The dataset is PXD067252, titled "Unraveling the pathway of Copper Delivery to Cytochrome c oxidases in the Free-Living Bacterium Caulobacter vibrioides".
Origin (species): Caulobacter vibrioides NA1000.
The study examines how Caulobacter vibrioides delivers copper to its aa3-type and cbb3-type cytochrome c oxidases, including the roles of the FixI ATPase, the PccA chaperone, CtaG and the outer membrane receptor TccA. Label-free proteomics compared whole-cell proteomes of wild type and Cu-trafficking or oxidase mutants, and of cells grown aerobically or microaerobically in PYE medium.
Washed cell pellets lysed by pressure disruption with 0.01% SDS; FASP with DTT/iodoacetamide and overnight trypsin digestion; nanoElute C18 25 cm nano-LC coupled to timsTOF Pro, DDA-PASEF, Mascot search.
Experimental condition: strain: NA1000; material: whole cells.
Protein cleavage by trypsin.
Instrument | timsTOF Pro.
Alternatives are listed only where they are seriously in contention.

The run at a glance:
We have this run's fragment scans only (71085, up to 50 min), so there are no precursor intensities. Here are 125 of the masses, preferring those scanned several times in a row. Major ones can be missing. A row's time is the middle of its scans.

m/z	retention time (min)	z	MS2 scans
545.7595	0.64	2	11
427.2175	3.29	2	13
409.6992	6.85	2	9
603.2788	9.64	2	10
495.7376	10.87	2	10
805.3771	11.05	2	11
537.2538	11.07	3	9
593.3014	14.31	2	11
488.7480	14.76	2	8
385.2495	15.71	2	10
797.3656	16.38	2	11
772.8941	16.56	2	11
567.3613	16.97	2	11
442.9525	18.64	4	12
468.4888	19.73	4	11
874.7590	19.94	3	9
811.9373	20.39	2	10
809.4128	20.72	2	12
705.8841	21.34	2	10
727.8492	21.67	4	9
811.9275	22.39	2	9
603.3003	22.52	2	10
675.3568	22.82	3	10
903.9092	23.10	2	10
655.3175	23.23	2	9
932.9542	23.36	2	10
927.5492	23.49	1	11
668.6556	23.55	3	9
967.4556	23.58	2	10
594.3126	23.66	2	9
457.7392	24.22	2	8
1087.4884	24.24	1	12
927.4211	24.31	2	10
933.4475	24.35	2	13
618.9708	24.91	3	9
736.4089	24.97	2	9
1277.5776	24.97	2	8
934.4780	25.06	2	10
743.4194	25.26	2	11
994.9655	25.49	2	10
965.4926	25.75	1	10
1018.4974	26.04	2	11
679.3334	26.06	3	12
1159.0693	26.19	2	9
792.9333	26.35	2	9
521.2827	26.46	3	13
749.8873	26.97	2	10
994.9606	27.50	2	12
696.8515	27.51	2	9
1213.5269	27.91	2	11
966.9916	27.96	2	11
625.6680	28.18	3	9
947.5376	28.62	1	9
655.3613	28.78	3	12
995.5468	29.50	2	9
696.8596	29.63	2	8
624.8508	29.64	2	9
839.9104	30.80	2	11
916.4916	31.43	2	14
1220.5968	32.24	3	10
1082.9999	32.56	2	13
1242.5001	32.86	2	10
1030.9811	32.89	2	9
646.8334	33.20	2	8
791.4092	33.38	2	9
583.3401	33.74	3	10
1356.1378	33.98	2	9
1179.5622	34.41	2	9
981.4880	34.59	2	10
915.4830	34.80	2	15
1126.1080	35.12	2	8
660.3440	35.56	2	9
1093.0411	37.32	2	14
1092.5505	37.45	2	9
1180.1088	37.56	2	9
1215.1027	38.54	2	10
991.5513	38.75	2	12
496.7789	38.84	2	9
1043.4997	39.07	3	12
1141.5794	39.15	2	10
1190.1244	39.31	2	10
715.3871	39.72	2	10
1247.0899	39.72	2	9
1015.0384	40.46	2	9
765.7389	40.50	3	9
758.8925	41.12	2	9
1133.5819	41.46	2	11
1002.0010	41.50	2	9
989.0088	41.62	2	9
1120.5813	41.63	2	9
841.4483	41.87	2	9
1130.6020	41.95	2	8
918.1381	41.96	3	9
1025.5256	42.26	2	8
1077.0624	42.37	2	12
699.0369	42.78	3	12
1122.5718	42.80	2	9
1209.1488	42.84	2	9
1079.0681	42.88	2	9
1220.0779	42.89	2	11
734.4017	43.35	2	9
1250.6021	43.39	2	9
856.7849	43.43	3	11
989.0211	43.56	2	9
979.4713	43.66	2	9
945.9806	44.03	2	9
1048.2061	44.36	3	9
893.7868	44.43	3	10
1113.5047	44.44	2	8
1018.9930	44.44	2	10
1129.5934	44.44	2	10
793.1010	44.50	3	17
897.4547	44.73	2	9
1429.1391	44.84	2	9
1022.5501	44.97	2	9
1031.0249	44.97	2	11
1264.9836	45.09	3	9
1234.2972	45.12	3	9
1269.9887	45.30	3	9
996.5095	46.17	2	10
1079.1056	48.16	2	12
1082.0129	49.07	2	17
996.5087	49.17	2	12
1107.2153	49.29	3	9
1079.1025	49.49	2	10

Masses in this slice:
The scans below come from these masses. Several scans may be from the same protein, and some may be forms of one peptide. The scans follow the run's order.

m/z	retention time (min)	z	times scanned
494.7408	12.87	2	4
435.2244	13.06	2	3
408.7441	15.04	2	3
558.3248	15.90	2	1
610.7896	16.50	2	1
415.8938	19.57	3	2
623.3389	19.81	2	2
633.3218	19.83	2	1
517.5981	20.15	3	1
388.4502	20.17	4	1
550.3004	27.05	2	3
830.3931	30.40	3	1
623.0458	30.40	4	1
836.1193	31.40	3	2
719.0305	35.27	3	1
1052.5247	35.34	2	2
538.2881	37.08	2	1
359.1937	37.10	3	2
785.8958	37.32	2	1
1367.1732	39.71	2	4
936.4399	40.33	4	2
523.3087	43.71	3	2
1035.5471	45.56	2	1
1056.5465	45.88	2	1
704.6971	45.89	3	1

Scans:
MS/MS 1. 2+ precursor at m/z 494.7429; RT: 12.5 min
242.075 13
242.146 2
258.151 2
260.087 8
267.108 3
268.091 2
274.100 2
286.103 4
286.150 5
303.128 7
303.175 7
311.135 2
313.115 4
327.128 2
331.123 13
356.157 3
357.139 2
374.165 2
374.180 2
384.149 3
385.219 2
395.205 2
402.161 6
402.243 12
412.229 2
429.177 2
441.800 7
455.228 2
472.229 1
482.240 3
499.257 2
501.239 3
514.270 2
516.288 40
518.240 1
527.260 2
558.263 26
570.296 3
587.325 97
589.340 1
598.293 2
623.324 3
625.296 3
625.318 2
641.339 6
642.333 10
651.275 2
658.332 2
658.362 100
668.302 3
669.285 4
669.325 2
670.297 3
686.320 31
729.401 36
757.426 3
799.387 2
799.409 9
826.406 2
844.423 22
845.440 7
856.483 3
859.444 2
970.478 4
Fragment ions:
* 242.075 = b3-H2O
* 260.087 = b3
* 286.150 = y2-NH3
* 303.128 = a4
* 303.175 = y2
* 313.115 = b4-H2O
* 331.123 = b4
* 374.165 = a5
* 384.149 = b5-H2O
* 385.219 = y3-NH3
* 402.161 = b5
* 402.243 = y3
* 499.257 = y4-NH3
* 516.288 = y4
* 570.296 = y5-NH3
* 587.325 = y5
* 641.339 = y6-NH3
* 658.362 = y6
* 668.302 = b8-H2O
* 669.285 = b8-NH3
* 729.401 = y7
* 826.406 = y8-H2O
* 844.423 = y8
Possible identities:
- GSDAAANVQR (99%)
Source protein: Bifunctional uridylyltransferase/uridylyl-removing enzyme (glnD, B8GWX0)

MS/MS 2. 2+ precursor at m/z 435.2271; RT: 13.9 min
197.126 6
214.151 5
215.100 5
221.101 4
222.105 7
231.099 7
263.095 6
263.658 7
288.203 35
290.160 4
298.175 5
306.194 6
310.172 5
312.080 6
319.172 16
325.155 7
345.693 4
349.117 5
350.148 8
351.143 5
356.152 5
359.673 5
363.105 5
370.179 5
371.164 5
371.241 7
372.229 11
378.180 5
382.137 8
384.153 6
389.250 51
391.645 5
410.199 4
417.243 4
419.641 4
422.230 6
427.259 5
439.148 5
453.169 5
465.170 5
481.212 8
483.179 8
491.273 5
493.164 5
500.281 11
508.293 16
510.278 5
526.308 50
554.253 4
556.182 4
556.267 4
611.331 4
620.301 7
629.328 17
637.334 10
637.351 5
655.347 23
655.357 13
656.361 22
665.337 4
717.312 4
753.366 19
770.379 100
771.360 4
Fragment ions:
* 215.100 = b2
* 263.658 = y4²⁺
* 288.203 = y2
* 319.172 = y5-H2O²⁺
* 371.241 = y3-H2O
* 372.229 = y3-NH3
* 382.137 = DEH internal
* 389.250 = y3
* 481.212 = b4
* 508.293 = y4-H2O
* 526.308 = y4
* 637.334 = y5-H2O
* 655.357 = y5
* 770.379 = y6
Possible identities:
- VDEHTLR (95%)
Source protein: Bifunctional uridylyltransferase/uridylyl-removing enzyme (glnD, B8GWX0)

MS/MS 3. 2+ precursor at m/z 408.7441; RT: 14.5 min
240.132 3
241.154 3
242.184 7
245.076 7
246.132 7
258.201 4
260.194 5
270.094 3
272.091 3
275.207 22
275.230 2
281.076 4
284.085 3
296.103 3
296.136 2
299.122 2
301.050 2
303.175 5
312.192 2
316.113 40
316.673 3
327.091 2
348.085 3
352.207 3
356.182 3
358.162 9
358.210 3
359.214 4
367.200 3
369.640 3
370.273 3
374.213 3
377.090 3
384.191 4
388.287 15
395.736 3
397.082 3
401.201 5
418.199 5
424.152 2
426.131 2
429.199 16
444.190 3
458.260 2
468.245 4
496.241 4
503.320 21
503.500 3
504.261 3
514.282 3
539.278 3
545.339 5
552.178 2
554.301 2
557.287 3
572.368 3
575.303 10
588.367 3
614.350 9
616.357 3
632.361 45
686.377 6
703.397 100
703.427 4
Fragment ions:
* 242.184 = LK internal
* 245.076 = ED internal
* 275.207 = y2
* 316.113 = AED internal
* 352.207 = y6²⁺
* 358.162 = EDL internal
* 388.287 = y3
* 401.201 = a4
* 429.199 = b4
* 503.320 = y4
* 614.350 = y5-H2O
* 632.361 = y5
* 686.377 = y6-NH3
* 703.397 = y6
Possible identities:
- LAEDLKK (98%)
Source protein: Bifunctional uridylyltransferase/uridylyl-removing enzyme (glnD, B8GWX0)

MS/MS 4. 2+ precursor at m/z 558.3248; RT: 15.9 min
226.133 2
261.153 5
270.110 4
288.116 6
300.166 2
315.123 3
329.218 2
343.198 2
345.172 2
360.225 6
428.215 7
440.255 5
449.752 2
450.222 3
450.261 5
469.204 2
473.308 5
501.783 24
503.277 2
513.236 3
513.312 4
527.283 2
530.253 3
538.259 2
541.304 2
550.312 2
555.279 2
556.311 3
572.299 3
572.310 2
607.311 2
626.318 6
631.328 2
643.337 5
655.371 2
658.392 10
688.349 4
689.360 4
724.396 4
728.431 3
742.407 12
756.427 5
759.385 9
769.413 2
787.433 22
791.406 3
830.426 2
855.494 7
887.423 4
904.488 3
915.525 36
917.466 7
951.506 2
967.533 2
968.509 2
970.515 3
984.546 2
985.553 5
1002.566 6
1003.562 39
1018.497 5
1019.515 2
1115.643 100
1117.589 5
Fragment ions:
* 261.153 = y2
* 329.218 = b3
* 343.198 = y3-NH3
* 360.225 = y3
* 428.215 = ENAL internal
* 440.255 = b4-H2O
* 449.752 = y8-NH3²⁺
* 473.308 = y4
* 501.783 = y9²⁺
* 555.279 = b5-NH3
* 572.299 = b5
* 626.318 = b6-NH3
* 643.337 = b6
* 658.392 = y6
* 728.431 = a7
* 756.427 = b7
* 769.413 = y7-H2O
* 787.433 = y7
* 855.494 = b8
* 915.525 = y8
* 984.546 = y9-H2O
* 1002.566 = y9
* 1115.643 = precursor
Possible identities:
- ISKENALVNK (99%)
Source protein: Ribosomal protein L11 methyltransferase (prmA, Q9A838)

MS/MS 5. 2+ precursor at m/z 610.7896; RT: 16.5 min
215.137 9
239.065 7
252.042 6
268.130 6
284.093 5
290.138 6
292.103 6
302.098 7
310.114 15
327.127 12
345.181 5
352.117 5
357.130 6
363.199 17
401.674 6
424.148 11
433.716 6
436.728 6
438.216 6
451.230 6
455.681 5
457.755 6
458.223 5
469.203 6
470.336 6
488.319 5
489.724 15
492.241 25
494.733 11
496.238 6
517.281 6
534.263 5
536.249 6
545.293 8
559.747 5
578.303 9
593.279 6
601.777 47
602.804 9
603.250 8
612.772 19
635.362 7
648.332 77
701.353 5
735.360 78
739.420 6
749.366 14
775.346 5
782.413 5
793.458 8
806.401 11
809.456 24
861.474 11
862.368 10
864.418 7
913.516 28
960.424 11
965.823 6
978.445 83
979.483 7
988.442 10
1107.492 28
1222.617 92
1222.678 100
Fragment ions:
* 215.137 = a2
* 302.098 = EN(+0.98)G internal
* 363.199 = y3
* 489.724 = y10²⁺
* 492.241 = y4
* 648.332 = y6
* 735.360 = y7
* 806.401 = y8
* 978.445 = y10
* 1107.492 = y11
Possible identities:
- LEN(+0.98)GASGVETSR (90%)
Source protein: Bifunctional uridylyltransferase/uridylyl-removing enzyme (glnD, B8GWX0)

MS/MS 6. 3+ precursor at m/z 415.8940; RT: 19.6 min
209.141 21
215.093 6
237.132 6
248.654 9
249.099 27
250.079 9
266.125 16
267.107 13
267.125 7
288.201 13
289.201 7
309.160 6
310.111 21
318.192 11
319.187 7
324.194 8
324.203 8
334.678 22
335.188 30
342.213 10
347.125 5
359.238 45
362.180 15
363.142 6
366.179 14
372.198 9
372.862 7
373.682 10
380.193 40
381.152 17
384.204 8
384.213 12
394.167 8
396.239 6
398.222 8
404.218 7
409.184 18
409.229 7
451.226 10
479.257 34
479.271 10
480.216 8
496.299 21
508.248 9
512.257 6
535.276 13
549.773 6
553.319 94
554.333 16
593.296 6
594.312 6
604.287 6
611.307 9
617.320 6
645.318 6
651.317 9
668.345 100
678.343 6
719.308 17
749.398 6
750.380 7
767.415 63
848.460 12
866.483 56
Fragment ions:
* 209.141 = HV-CO internal
* 237.132 = HV internal
* 248.654 = y4²⁺
* 249.099 = EH-H2O internal
* 266.125 = GHA internal
* 267.107 = EH internal
* 288.201 = y2
* 334.678 = y6²⁺
* 335.188 = y9³⁺
* 342.213 = y3-NH3
* 359.238 = y3
* 362.180 = b3-H2O
* 366.179 = EHV internal
* 380.193 = b3
* 381.152 = DGHA internal
* 384.213 = y7²⁺
* 409.184 = VDGH internal
* 479.257 = b4
* 479.271 = y4-NH3
* 496.299 = y4
* 553.319 = y5
* 651.317 = y6-NH3
* 668.345 = y6
* 749.398 = y7-H2O
* 750.380 = b7
* 767.415 = y7
* 848.460 = y8-H2O
* 866.483 = y8
Possible identities:
- LEHVVDGHALR (99%)
Source protein: Bifunctional uridylyltransferase/uridylyl-removing enzyme (glnD, B8GWX0)

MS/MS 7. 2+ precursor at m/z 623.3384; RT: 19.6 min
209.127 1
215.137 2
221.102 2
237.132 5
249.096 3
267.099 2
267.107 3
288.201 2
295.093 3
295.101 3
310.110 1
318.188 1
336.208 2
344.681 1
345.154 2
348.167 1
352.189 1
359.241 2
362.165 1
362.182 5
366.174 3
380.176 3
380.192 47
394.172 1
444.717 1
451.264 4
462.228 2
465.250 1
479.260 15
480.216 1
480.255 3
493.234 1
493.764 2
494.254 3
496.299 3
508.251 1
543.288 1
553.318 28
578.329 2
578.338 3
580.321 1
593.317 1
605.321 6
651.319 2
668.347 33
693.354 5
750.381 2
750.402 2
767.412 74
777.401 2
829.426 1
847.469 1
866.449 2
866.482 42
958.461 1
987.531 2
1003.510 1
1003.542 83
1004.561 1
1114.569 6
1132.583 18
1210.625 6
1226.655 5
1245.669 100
Same neutral mass as scan 6, in a different charge state and at about the same time. The peaks in common include scan 6's b7, y2, y3, y4, y5, y6, y7 and y8.
Fragment ions:
* 215.137 = a2
* 237.132 = HV internal
* 249.096 = EH-H2O internal
* 267.107 = EH internal
* 288.201 = y2
* 348.167 = EHV-H2O internal
* 359.241 = y3
* 362.182 = b3-H2O
* 366.174 = EHV internal
* 380.192 = b3
* 451.264 = a4
* 479.260 = b4
* 493.764 = y9-NH3²⁺
* 496.299 = y4
* 553.318 = y5
* 578.329 = b5
* 651.319 = y6-NH3
* 668.347 = y6
* 693.354 = b6
* 750.381 = b7
* 767.412 = y7
* 866.482 = y8
* 1003.542 = y9
* 1114.569 = y10-H2O
* 1132.583 = y10
* 1245.669 = precursor
Possible identities:
- LEHVVDGHALR (99%)
Source protein: Bifunctional uridylyltransferase/uridylyl-removing enzyme (glnD, B8GWX0)

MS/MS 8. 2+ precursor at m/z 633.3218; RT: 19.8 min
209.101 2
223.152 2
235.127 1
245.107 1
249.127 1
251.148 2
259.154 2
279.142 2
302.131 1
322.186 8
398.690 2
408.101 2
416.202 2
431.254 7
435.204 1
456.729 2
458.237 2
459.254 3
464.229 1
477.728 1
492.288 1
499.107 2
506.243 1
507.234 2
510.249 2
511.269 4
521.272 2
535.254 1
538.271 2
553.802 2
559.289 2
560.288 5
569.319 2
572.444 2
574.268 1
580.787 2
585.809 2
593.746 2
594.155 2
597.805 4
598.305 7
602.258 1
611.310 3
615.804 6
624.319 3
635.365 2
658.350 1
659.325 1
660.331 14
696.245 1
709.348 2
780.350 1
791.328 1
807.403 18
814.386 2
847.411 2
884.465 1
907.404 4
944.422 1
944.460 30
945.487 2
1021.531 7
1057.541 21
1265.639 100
Fragment ions:
* 209.101 = b2
* 322.186 = b3
* 431.254 = a4
* 458.237 = y4
* 459.254 = b4
* 511.269 = b9²⁺
* 559.289 = y5
* 597.805 = y10²⁺
* 624.319 = precursor-H2O²⁺
* 660.331 = y6
* 807.403 = y7
* 847.411 = b8-H2O
* 944.460 = y8
* 1021.531 = b9
* 1057.541 = y9
* 1265.639 = precursor
Possible identities:
- AHLHFTTGRPE (99%)
Source protein: Bifunctional uridylyltransferase/uridylyl-removing enzyme (glnD, B8GWX0)

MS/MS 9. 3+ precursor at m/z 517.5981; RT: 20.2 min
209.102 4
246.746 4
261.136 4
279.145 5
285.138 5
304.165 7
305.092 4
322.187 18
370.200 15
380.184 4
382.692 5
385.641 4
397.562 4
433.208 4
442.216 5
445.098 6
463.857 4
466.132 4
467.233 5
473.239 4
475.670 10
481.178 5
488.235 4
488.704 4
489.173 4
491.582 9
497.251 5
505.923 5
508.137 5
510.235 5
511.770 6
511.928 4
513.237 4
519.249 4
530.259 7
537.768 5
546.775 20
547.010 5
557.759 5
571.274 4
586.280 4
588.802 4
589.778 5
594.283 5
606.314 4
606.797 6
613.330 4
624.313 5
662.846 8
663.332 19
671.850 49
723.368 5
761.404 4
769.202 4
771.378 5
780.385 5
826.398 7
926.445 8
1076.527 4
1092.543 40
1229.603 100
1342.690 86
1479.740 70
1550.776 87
Compared with scan 8, the neutral mass is about 285.14 Da heavier. Recurring here: scan 8's b2 and b3. Moved by the same mass: scan 8's y7 to 1092.543 (y9 here), y8 to 1229.603 (y10 here), y9 to 1342.690 (y11 here).
Fragment ions:
* 209.102 = b2
* 304.165 = y2
* 322.187 = b3
* 433.208 = y3
* 473.239 = y8²⁺
* 511.928 = precursor-NH3³⁺
* 513.237 = y4-NH3
* 530.259 = y4
* 537.768 = y9-H2O²⁺
* 546.775 = y9²⁺
* 606.314 = b5
* 606.797 = y10-NH3²⁺
* 624.313 = b11²⁺
* 662.846 = y11-H2O²⁺
* 663.332 = y11-NH3²⁺
* 671.850 = y11²⁺
* 1092.543 = y9
* 1229.603 = y10
* 1342.690 = y11
* 1479.740 = y12
* 1550.776 = precursor
Possible identities:
- AHLHFTTGRPEER (99%)
Source protein: Bifunctional uridylyltransferase/uridylyl-removing enzyme (glnD, B8GWX0)

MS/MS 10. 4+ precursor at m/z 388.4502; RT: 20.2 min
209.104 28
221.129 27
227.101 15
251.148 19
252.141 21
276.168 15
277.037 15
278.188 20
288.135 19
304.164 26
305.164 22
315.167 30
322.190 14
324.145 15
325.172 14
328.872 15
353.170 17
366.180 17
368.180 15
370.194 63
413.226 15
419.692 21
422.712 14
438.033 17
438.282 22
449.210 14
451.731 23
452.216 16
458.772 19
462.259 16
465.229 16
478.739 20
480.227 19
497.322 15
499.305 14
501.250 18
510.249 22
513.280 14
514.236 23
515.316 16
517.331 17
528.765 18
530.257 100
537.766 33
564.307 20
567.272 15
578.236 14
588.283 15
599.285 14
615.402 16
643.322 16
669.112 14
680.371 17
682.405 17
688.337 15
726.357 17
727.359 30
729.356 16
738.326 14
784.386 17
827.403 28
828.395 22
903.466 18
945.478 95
The same neutral mass as scan 9, in a different charge state and at about the same time. The peaks in common include scan 9's b2, b3, y2 and y4.
Fragment ions:
* 209.104 = b2
* 304.164 = y2
* 322.190 = b3
* 422.712 = y7²⁺
* 530.257 = y4
* 537.766 = y9-H2O²⁺
* 726.357 = y6-NH3
* 827.403 = y7-NH3
* 945.478 = y8
Possible identities:
- AHLHFTTGRPEER (99%)
Source protein: Bifunctional uridylyltransferase/uridylyl-removing enzyme (glnD, B8GWX0)

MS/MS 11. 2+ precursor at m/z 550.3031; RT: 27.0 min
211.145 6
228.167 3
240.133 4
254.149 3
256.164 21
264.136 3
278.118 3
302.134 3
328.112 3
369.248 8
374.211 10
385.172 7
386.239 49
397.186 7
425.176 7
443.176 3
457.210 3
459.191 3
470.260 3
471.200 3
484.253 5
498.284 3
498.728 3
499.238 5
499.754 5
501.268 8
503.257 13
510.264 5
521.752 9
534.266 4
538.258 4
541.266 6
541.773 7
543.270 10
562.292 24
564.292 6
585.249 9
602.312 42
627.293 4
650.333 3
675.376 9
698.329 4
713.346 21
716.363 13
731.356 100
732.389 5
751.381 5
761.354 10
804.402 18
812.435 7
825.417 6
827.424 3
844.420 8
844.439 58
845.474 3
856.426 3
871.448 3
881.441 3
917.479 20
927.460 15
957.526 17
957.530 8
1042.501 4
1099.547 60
Fragment ions:
* 228.167 = a3
* 240.133 = PAA internal
* 256.164 = b3
* 369.248 = b4
* 385.172 = TDPA internal
* 386.239 = y4
* 443.176 = ETDP internal
* 470.260 = y9-H2O²⁺
* 501.268 = y5
* 602.312 = y6
* 713.346 = y7-H2O
* 731.356 = y7
* 844.439 = y8
* 957.526 = y9
Possible identities:
- AALLETDPAAK (99%)
Source protein: Bifunctional uridylyltransferase/uridylyl-removing enzyme (glnD, B8GWX0)

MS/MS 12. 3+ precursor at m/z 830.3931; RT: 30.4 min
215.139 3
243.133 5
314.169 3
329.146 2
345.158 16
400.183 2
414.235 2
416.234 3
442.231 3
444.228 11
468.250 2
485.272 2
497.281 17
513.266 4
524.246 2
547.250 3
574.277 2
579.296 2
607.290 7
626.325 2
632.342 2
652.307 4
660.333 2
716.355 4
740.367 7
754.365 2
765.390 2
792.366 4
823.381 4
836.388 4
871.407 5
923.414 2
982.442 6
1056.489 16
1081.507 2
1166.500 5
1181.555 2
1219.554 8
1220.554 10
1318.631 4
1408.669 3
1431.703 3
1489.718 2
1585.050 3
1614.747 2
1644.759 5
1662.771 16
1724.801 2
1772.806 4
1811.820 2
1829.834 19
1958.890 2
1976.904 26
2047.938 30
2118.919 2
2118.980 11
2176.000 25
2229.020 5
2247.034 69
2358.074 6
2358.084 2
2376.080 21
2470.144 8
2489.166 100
Fragment ions:
* 215.139 = a2
* 243.133 = b2
* 314.169 = b3
* 329.146 = EAGA internal
* 414.235 = a5
* 442.231 = b5
* 485.272 = a6
* 513.266 = b6
* 524.246 = y4
* 632.342 = a7
* 652.307 = y5
* 660.333 = b7
* 754.365 = b16²⁺
* 765.390 = y6
* 836.388 = y15²⁺
* 982.442 = y8
* 1081.507 = y9
* 1408.669 = b15
* 1489.718 = b16-H2O
* 1614.747 = y14
* 1772.806 = y16
* 1811.820 = y17-H2O
* 1829.834 = y17
* 1958.890 = y18-H2O
* 1976.904 = y18
* 2047.938 = y19
* 2118.980 = y20
* 2176.000 = y21
* 2229.020 = y22-H2O
* 2247.034 = y22
* 2358.074 = y23-H2O
* 2376.080 = y23
* 2489.166 = precursor
Possible identities:
- IEAGAAFGTGHHGTTVGC(+57.02)LQAYDR (99%)
Source protein: Ribosomal protein L11 methyltransferase (prmA, Q9A838)

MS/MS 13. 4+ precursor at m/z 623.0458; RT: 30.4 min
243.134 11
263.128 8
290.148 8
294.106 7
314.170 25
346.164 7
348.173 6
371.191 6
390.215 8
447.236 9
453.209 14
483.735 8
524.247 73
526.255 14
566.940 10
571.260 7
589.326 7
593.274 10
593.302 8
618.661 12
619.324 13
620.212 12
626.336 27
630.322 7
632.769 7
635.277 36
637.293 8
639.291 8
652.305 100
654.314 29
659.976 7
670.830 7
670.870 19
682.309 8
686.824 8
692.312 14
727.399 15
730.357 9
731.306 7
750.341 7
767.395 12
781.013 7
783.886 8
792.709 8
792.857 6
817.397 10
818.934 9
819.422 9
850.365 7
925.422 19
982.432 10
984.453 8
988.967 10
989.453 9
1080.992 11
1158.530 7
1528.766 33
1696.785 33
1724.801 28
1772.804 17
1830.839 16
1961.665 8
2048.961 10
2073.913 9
Same neutral mass as scan 12, at another charge and at about the same time. Recurring here: that scan's b2, b3, y4, y5, y8 and y16.
Fragment ions:
* 243.134 = b2
* 290.148 = y2
* 314.170 = b3
* 371.191 = b4
* 453.209 = y3
* 524.247 = y4
* 635.277 = y5-NH3
* 652.305 = y5
* 654.314 = b14²⁺
* 670.830 = y12²⁺
* 792.709 = y23³⁺
* 925.422 = y7
* 982.432 = y8
* 988.967 = y18²⁺
* 1696.785 = a18
* 1724.801 = b18
* 1772.804 = y16
Possible identities:
- IEAGAAFGTGHHGTTVGC(+57.02)LQAYDR (99%)
Source protein: Ribosomal protein L11 methyltransferase (prmA, Q9A838)

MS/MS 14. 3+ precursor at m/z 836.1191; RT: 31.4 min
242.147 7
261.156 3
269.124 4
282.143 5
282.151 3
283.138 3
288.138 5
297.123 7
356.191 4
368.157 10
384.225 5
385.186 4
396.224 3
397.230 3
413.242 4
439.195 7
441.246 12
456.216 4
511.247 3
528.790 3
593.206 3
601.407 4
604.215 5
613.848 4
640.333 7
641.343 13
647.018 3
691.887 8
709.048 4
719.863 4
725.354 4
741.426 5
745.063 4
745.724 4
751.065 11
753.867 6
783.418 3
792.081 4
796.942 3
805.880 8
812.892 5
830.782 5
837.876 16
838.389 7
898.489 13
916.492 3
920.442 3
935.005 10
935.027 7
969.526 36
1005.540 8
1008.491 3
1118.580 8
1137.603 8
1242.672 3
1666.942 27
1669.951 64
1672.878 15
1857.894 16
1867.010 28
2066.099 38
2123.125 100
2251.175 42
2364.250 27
Fragment ions:
* 356.191 = IQGG internal
* 384.225 = b4
* 441.246 = b5
* 613.848 = y13²⁺
* 691.887 = y14²⁺
* 741.426 = y15²⁺
* 751.065 = y24³⁺
* 796.942 = y16-NH3²⁺
* 898.489 = y18²⁺
* 969.526 = y20²⁺
* 1666.942 = y17
* 1867.010 = y19
* 2066.099 = y22
* 2123.125 = y23
* 2251.175 = y24
* 2364.250 = y25
Possible identities:
- AAIQGGAAAEGQVRPGSNAAEVVIAAK (90%)
Source protein: Bifunctional uridylyltransferase/uridylyl-removing enzyme (glnD, B8GWX0)

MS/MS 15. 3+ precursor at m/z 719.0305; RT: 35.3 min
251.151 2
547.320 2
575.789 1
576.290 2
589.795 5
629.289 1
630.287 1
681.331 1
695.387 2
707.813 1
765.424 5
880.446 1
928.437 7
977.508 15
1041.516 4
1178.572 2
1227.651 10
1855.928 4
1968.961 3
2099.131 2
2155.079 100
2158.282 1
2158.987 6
Fragment ions:
* 547.320 = y5
* 589.795 = b10²⁺
* 765.424 = y7
* 880.446 = y8
* 928.437 = b8
* 977.508 = y9
* 1041.516 = b9
* 1178.572 = b10
* 1227.651 = y11
* 1855.928 = y16
* 2155.079 = precursor
Possible identities:
- IADERDLDLHPDAFTAVTR (90%)
Source protein: Bifunctional uridylyltransferase/uridylyl-removing enzyme (glnD, B8GWX0)

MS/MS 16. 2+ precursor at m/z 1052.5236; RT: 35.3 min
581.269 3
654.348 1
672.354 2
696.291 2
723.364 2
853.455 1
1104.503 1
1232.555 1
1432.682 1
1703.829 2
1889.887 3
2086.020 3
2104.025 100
Fragment ions:
* 581.269 = y5
* 654.348 = b7-H2O
* 672.354 = b7
* 696.291 = y6
* 1104.503 = y10
* 1232.555 = y11
* 1432.682 = y13
* 1703.829 = y16
* 1889.887 = y18
* 2104.025 = precursor
Possible identities:
- TLADSALSIQSAHIDGYGER (90%)
Source protein: Bifunctional uridylyltransferase/uridylyl-removing enzyme (glnD, B8GWX0)

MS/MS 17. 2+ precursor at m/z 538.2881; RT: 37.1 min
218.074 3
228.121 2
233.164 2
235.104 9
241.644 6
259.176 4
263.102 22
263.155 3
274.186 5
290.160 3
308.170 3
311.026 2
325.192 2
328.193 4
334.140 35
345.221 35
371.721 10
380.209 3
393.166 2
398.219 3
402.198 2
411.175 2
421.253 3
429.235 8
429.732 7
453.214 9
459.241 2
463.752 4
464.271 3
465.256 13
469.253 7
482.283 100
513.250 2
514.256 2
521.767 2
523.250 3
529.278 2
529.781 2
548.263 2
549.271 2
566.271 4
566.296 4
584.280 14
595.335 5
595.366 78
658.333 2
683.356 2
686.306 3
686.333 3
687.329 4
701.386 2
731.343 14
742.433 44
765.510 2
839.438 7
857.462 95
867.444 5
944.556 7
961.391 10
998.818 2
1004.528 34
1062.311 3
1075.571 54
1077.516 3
Fragment ions:
* 241.644 = y4²⁺
* 263.102 = FD internal
* 274.186 = y2
* 308.170 = HAV internal
* 328.193 = y3-NH3
* 334.140 = b3
* 345.221 = y3
* 371.721 = y6²⁺
* 398.219 = FLH internal
* 421.253 = LHAV internal
* 429.235 = y7²⁺
* 464.271 = y4-H2O
* 465.256 = y4-NH3
* 469.253 = FLHA internal
* 482.283 = y4
* 523.250 = FDFL internal
* 529.278 = precursor-H2O²⁺
* 529.781 = precursor-NH3²⁺
* 595.366 = y5
* 731.343 = b6
* 742.433 = y6
* 839.438 = y7-H2O
* 857.462 = y7
* 1004.528 = y8
* 1075.571 = precursor
Possible identities:
- AFDFLHAVR (99%)
Source protein: Bifunctional uridylyltransferase/uridylyl-removing enzyme (glnD, B8GWX0)

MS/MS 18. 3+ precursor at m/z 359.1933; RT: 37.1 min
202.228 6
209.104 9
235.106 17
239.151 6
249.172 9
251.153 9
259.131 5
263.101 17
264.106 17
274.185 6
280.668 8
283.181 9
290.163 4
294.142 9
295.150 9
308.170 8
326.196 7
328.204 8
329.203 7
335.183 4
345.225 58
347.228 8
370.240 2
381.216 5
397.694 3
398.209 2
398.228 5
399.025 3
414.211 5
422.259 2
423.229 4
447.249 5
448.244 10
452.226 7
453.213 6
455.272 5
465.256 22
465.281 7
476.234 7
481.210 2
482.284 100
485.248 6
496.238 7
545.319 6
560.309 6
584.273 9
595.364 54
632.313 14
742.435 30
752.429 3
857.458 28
The same neutral mass as scan 17, in a different charge state and at about the same time. The peaks in common include that scan's y2, y3, y4, y5, y6 and y7.
Fragment ions:
* 209.104 = HA internal
* 235.106 = FD-CO internal
* 263.101 = FD internal
* 274.185 = y2
* 308.170 = HAV internal
* 328.204 = y3-NH3
* 345.225 = y3
* 453.213 = a4
* 465.256 = y4-NH3
* 481.210 = b4
* 482.284 = y4
* 595.364 = y5
* 742.435 = y6
* 857.458 = y7
Possible identities:
- AFDFLHAVR (99%)
Source protein: Bifunctional uridylyltransferase/uridylyl-removing enzyme (glnD, B8GWX0)

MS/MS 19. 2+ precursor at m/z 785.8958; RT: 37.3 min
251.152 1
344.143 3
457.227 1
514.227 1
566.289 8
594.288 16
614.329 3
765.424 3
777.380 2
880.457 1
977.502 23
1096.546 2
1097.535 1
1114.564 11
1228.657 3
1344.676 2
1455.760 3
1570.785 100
Compared with scan 15, the neutral mass is about 584.29 Da lighter. Shared peaks include that scan's y7, y8 and y9. Shifted by that mass: that scan's b8 to 344.143 (b3 here), b9 to 457.227 (b4 here), b10 to 594.288 (b5 here).
Fragment ions:
* 344.143 = b3
* 457.227 = b4
* 566.289 = a5
* 594.288 = b5
* 614.329 = y11²⁺
* 765.424 = y7
* 777.380 = precursor-NH3²⁺
* 880.457 = y8
* 977.502 = y9
* 1096.546 = y10-H2O
* 1097.535 = y10-NH3
* 1114.564 = y10
* 1455.760 = y13
* 1570.785 = precursor
Possible identities:
- DLDLHPDAFTAVTR (90%)
Source protein: Bifunctional uridylyltransferase/uridylyl-removing enzyme (glnD, B8GWX0)

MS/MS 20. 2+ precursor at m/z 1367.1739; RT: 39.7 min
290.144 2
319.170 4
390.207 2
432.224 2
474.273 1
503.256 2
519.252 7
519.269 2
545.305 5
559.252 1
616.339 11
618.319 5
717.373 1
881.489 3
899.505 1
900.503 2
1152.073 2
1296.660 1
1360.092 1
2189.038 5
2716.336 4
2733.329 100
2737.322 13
Fragment ions:
* 319.170 = y3
* 390.207 = y4
* 432.224 = b5
* 519.252 = y5
* 545.305 = b6
* 616.339 = b7
* 618.319 = y6
* 881.489 = b10-H2O
* 899.505 = b10
* 2189.038 = y22
* 2733.329 = precursor
Possible identities:
- AAAFAIAPSVTIDNDASNDATVVEASGR (90%)
Source protein: Bifunctional uridylyltransferase/uridylyl-removing enzyme (glnD, B8GWX0)

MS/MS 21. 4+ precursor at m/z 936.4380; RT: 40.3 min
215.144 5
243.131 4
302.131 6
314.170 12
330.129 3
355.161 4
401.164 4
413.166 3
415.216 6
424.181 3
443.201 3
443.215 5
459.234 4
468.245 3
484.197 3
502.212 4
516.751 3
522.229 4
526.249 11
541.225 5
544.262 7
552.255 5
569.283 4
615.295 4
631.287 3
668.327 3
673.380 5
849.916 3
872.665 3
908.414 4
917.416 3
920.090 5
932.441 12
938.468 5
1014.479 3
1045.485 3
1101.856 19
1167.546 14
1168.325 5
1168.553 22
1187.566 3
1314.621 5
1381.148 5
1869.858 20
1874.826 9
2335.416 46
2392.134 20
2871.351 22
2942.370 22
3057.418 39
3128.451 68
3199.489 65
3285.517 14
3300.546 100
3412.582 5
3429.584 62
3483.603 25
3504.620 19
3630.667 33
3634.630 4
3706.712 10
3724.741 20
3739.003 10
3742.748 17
Fragment ions:
* 243.131 = b2
* 314.170 = b3
* 330.129 = EAE internal
* 415.216 = a4
* 443.215 = b4
* 459.234 = y7²⁺
* 516.751 = y8²⁺
* 526.249 = b5-H2O
* 544.262 = b5
* 615.295 = b6
* 668.327 = b7-H2O
* 673.380 = y5
* 920.090 = y24³⁺
* 1014.479 = y8-H2O
* 1167.546 = y32³⁺
* 1187.566 = y21-H2O²⁺
* 2392.134 = y21
* 2871.351 = y25
* 2942.370 = y26
* 3057.418 = y27
* 3128.451 = y28
* 3199.489 = y29
* 3300.546 = y30
* 3412.582 = y31-NH3
* 3429.584 = y31
* 3483.603 = y32-NH3
* 3742.748 = precursor
Possible identities:
- LEAETAADAIDNHPGLEGATYSILEEDEDRGVWR (90%)
Source protein: Ribosomal protein L11 methyltransferase (prmA, Q9A838)

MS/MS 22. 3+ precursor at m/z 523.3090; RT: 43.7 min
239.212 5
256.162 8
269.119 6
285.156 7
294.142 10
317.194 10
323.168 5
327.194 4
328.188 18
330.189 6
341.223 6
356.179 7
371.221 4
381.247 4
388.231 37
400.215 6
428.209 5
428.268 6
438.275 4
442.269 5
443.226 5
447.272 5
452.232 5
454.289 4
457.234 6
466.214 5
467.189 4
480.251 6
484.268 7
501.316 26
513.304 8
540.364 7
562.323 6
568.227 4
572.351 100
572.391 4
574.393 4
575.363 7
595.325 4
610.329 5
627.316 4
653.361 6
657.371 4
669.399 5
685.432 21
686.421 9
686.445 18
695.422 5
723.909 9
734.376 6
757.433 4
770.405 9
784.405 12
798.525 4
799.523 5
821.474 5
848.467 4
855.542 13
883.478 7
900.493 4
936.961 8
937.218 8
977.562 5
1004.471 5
Fragment ions:
* 285.156 = VGAG internal
* 317.194 = y3
* 328.188 = b3
* 388.231 = y4
* 428.268 = y9²⁺
* 484.268 = b5
* 501.316 = y5
* 562.323 = y13-H2O²⁺
* 572.351 = y6
* 685.432 = y7
* 770.405 = b9
* 798.525 = y8
* 855.542 = y9
* 883.478 = b10
Possible identities:
- VLDVGAGTGLLAIAAAR (99%)
Source protein: Ribosomal protein L11 methyltransferase (prmA, Q9A838)

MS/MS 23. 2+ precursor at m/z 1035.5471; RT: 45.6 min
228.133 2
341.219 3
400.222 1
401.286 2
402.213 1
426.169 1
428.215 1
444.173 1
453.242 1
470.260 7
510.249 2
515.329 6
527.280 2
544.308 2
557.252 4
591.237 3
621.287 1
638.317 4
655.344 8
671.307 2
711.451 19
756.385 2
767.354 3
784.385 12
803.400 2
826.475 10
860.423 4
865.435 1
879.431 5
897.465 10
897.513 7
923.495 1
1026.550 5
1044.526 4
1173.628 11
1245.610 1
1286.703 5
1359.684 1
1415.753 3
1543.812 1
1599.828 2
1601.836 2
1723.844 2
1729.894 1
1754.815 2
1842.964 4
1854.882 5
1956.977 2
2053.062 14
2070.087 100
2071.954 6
Fragment ions:
* 228.133 = b2
* 341.219 = b3
* 401.286 = y3
* 428.215 = IEGQ internal
* 444.173 = EGQE internal
* 453.242 = b4-NH3
* 470.260 = b4
* 510.249 = b5-NH3
* 515.329 = y4
* 527.280 = b5
* 638.317 = b6-NH3
* 655.344 = b6
* 711.451 = y6
* 756.385 = a7
* 767.354 = b7-NH3
* 784.385 = b7
* 826.475 = y7
* 865.435 = y15²⁺
* 897.465 = b8
* 897.513 = y8
* 1026.550 = y9
* 1044.526 = b9
* 1173.628 = y10
* 1286.703 = y11
* 1415.753 = y12
* 1543.812 = y13
* 1729.894 = y15
* 1842.964 = y16
* 1956.977 = y17
* 2070.087 = precursor
Possible identities:
- LNIEGQEIFEADPVNLIR (99%)
Source protein: Bifunctional uridylyltransferase/uridylyl-removing enzyme (glnD, B8GWX0)

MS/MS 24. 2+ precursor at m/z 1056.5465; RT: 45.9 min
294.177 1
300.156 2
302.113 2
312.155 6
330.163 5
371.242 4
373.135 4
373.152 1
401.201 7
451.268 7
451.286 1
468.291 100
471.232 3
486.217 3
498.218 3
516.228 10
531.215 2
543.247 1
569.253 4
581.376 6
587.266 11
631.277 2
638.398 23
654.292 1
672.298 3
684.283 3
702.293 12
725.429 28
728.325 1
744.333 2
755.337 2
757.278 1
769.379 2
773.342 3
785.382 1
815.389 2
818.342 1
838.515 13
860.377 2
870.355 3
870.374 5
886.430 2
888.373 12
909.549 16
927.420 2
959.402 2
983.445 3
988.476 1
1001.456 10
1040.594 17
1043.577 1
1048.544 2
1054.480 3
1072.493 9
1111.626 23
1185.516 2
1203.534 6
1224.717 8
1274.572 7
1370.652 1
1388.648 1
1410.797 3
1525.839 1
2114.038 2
Fragment ions:
* 300.156 = LAD internal
* 302.113 = DW internal
* 312.155 = b3-H2O
* 330.163 = b3
* 371.242 = y3
* 373.135 = ADAD internal
* 373.152 = ADW internal
* 401.201 = b4
* 451.268 = y4-NH3
* 468.291 = y4
* 498.218 = b5-H2O
* 516.228 = b5
* 569.253 = b6-H2O
* 581.376 = y5
* 587.266 = b6
* 638.398 = y6
* 684.283 = b7-H2O
* 702.293 = b7
* 725.429 = y7
* 838.515 = y8
* 860.377 = a8
* 870.355 = b8-H2O
* 888.373 = b8
* 909.549 = y9
* 983.445 = b9-H2O
* 1001.456 = b9
* 1040.594 = y10
* 1054.480 = b10-H2O
* 1072.493 = b10
* 1111.626 = y11
* 1185.516 = b11-H2O
* 1203.534 = b11
* 1224.717 = y12
* 1274.572 = b12
* 1410.797 = y13
Possible identities:
- DTLADADWLAMALSGLPPVR (99%)
Source protein: Ribosomal protein L11 methyltransferase (prmA, Q9A838)

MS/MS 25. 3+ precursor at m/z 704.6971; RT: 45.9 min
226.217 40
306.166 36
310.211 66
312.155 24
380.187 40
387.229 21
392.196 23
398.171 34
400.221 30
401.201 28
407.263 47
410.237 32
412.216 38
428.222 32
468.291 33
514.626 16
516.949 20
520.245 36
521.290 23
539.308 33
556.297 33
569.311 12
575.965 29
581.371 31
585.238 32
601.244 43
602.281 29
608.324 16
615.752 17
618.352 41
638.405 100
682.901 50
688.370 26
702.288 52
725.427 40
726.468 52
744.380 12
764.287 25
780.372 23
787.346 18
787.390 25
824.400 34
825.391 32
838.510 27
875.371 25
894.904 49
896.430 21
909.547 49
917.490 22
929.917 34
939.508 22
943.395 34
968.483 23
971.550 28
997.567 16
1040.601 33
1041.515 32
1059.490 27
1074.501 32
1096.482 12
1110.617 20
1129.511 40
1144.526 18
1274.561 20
The same neutral mass as scan 24, at another charge and at about the same time. The peaks in common include scan 24's b12, y4, y5, y6, y7, y8, y9 and y10.
Fragment ions:
* 312.155 = b3-H2O
* 401.201 = b4
* 407.263 = LPPV internal
* 468.291 = y4
* 581.371 = y5
* 638.405 = y6
* 702.288 = b7
* 725.427 = y7
* 838.510 = y8
* 909.547 = y9
* 939.508 = y18-H2O²⁺
* 1040.601 = y10
* 1274.561 = b12
Possible identities:
- DTLADADWLAMALSGLPPVR (90%)
Source protein: Ribosomal protein L11 methyltransferase (prmA, Q9A838)

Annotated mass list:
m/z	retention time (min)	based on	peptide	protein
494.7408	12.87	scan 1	GSDAAANVQR	glnD
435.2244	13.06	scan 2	VDEHTLR	glnD
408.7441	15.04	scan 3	LAEDLKK	glnD
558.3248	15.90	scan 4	ISKENALVNK	prmA
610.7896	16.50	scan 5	LEN(+0.98)GASGVETSR	glnD
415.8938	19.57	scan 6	LEHVVDGHALR	glnD
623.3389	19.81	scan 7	LEHVVDGHALR	glnD
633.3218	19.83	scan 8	AHLHFTTGRPE	glnD
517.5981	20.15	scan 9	AHLHFTTGRPEER	glnD
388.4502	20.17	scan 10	AHLHFTTGRPEER	glnD
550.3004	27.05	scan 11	AALLETDPAAK	glnD
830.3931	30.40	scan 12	IEAGAAFGTGHHGTTVGC(+57.02)LQAYDR	prmA
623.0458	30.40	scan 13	IEAGAAFGTGHHGTTVGC(+57.02)LQAYDR	prmA
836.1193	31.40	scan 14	AAIQGGAAAEGQVRPGSNAAEVVIAAK	glnD
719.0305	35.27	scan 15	IADERDLDLHPDAFTAVTR	glnD
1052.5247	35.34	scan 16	TLADSALSIQSAHIDGYGER	glnD
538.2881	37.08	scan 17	AFDFLHAVR	glnD
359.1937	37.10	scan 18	AFDFLHAVR	glnD
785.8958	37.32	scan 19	DLDLHPDAFTAVTR	glnD
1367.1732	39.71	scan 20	AAAFAIAPSVTIDNDASNDATVVEASGR	glnD
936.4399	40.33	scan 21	LEAETAADAIDNHPGLEGATYSILEEDEDRGVWR	prmA
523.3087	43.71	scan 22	VLDVGAGTGLLAIAAAR	prmA
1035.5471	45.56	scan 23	LNIEGQEIFEADPVNLIR	glnD
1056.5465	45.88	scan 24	DTLADADWLAMALSGLPPVR	prmA
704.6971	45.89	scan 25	DTLADADWLAMALSGLPPVR	prmA

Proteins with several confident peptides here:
- Scans 1, 2, 3, 5, 6, 7, 8, 9, 10, 11, 14, 15, 16, 17, 18, 19, 20 and 23: 15 peptides of Bifunctional uridylyltransferase/uridylyl-removing enzyme (glnD, B8GWX0). These scans cover residues 10-20, 60-71, 191-197, 283-304, 391-408, 412-430, 496-502, 658-667, 678-688, 717-743, 827-854 and 866-885 of its 940 residues.
- Scans 4, 12, 13, 21, 22, 24 and 25: 5 peptides of Ribosomal protein L11 methyltransferase (prmA, Q9A838). These scans cover residues 16-49, 77-96, 120-143, 153-169 and 187-196 of its 288 residues.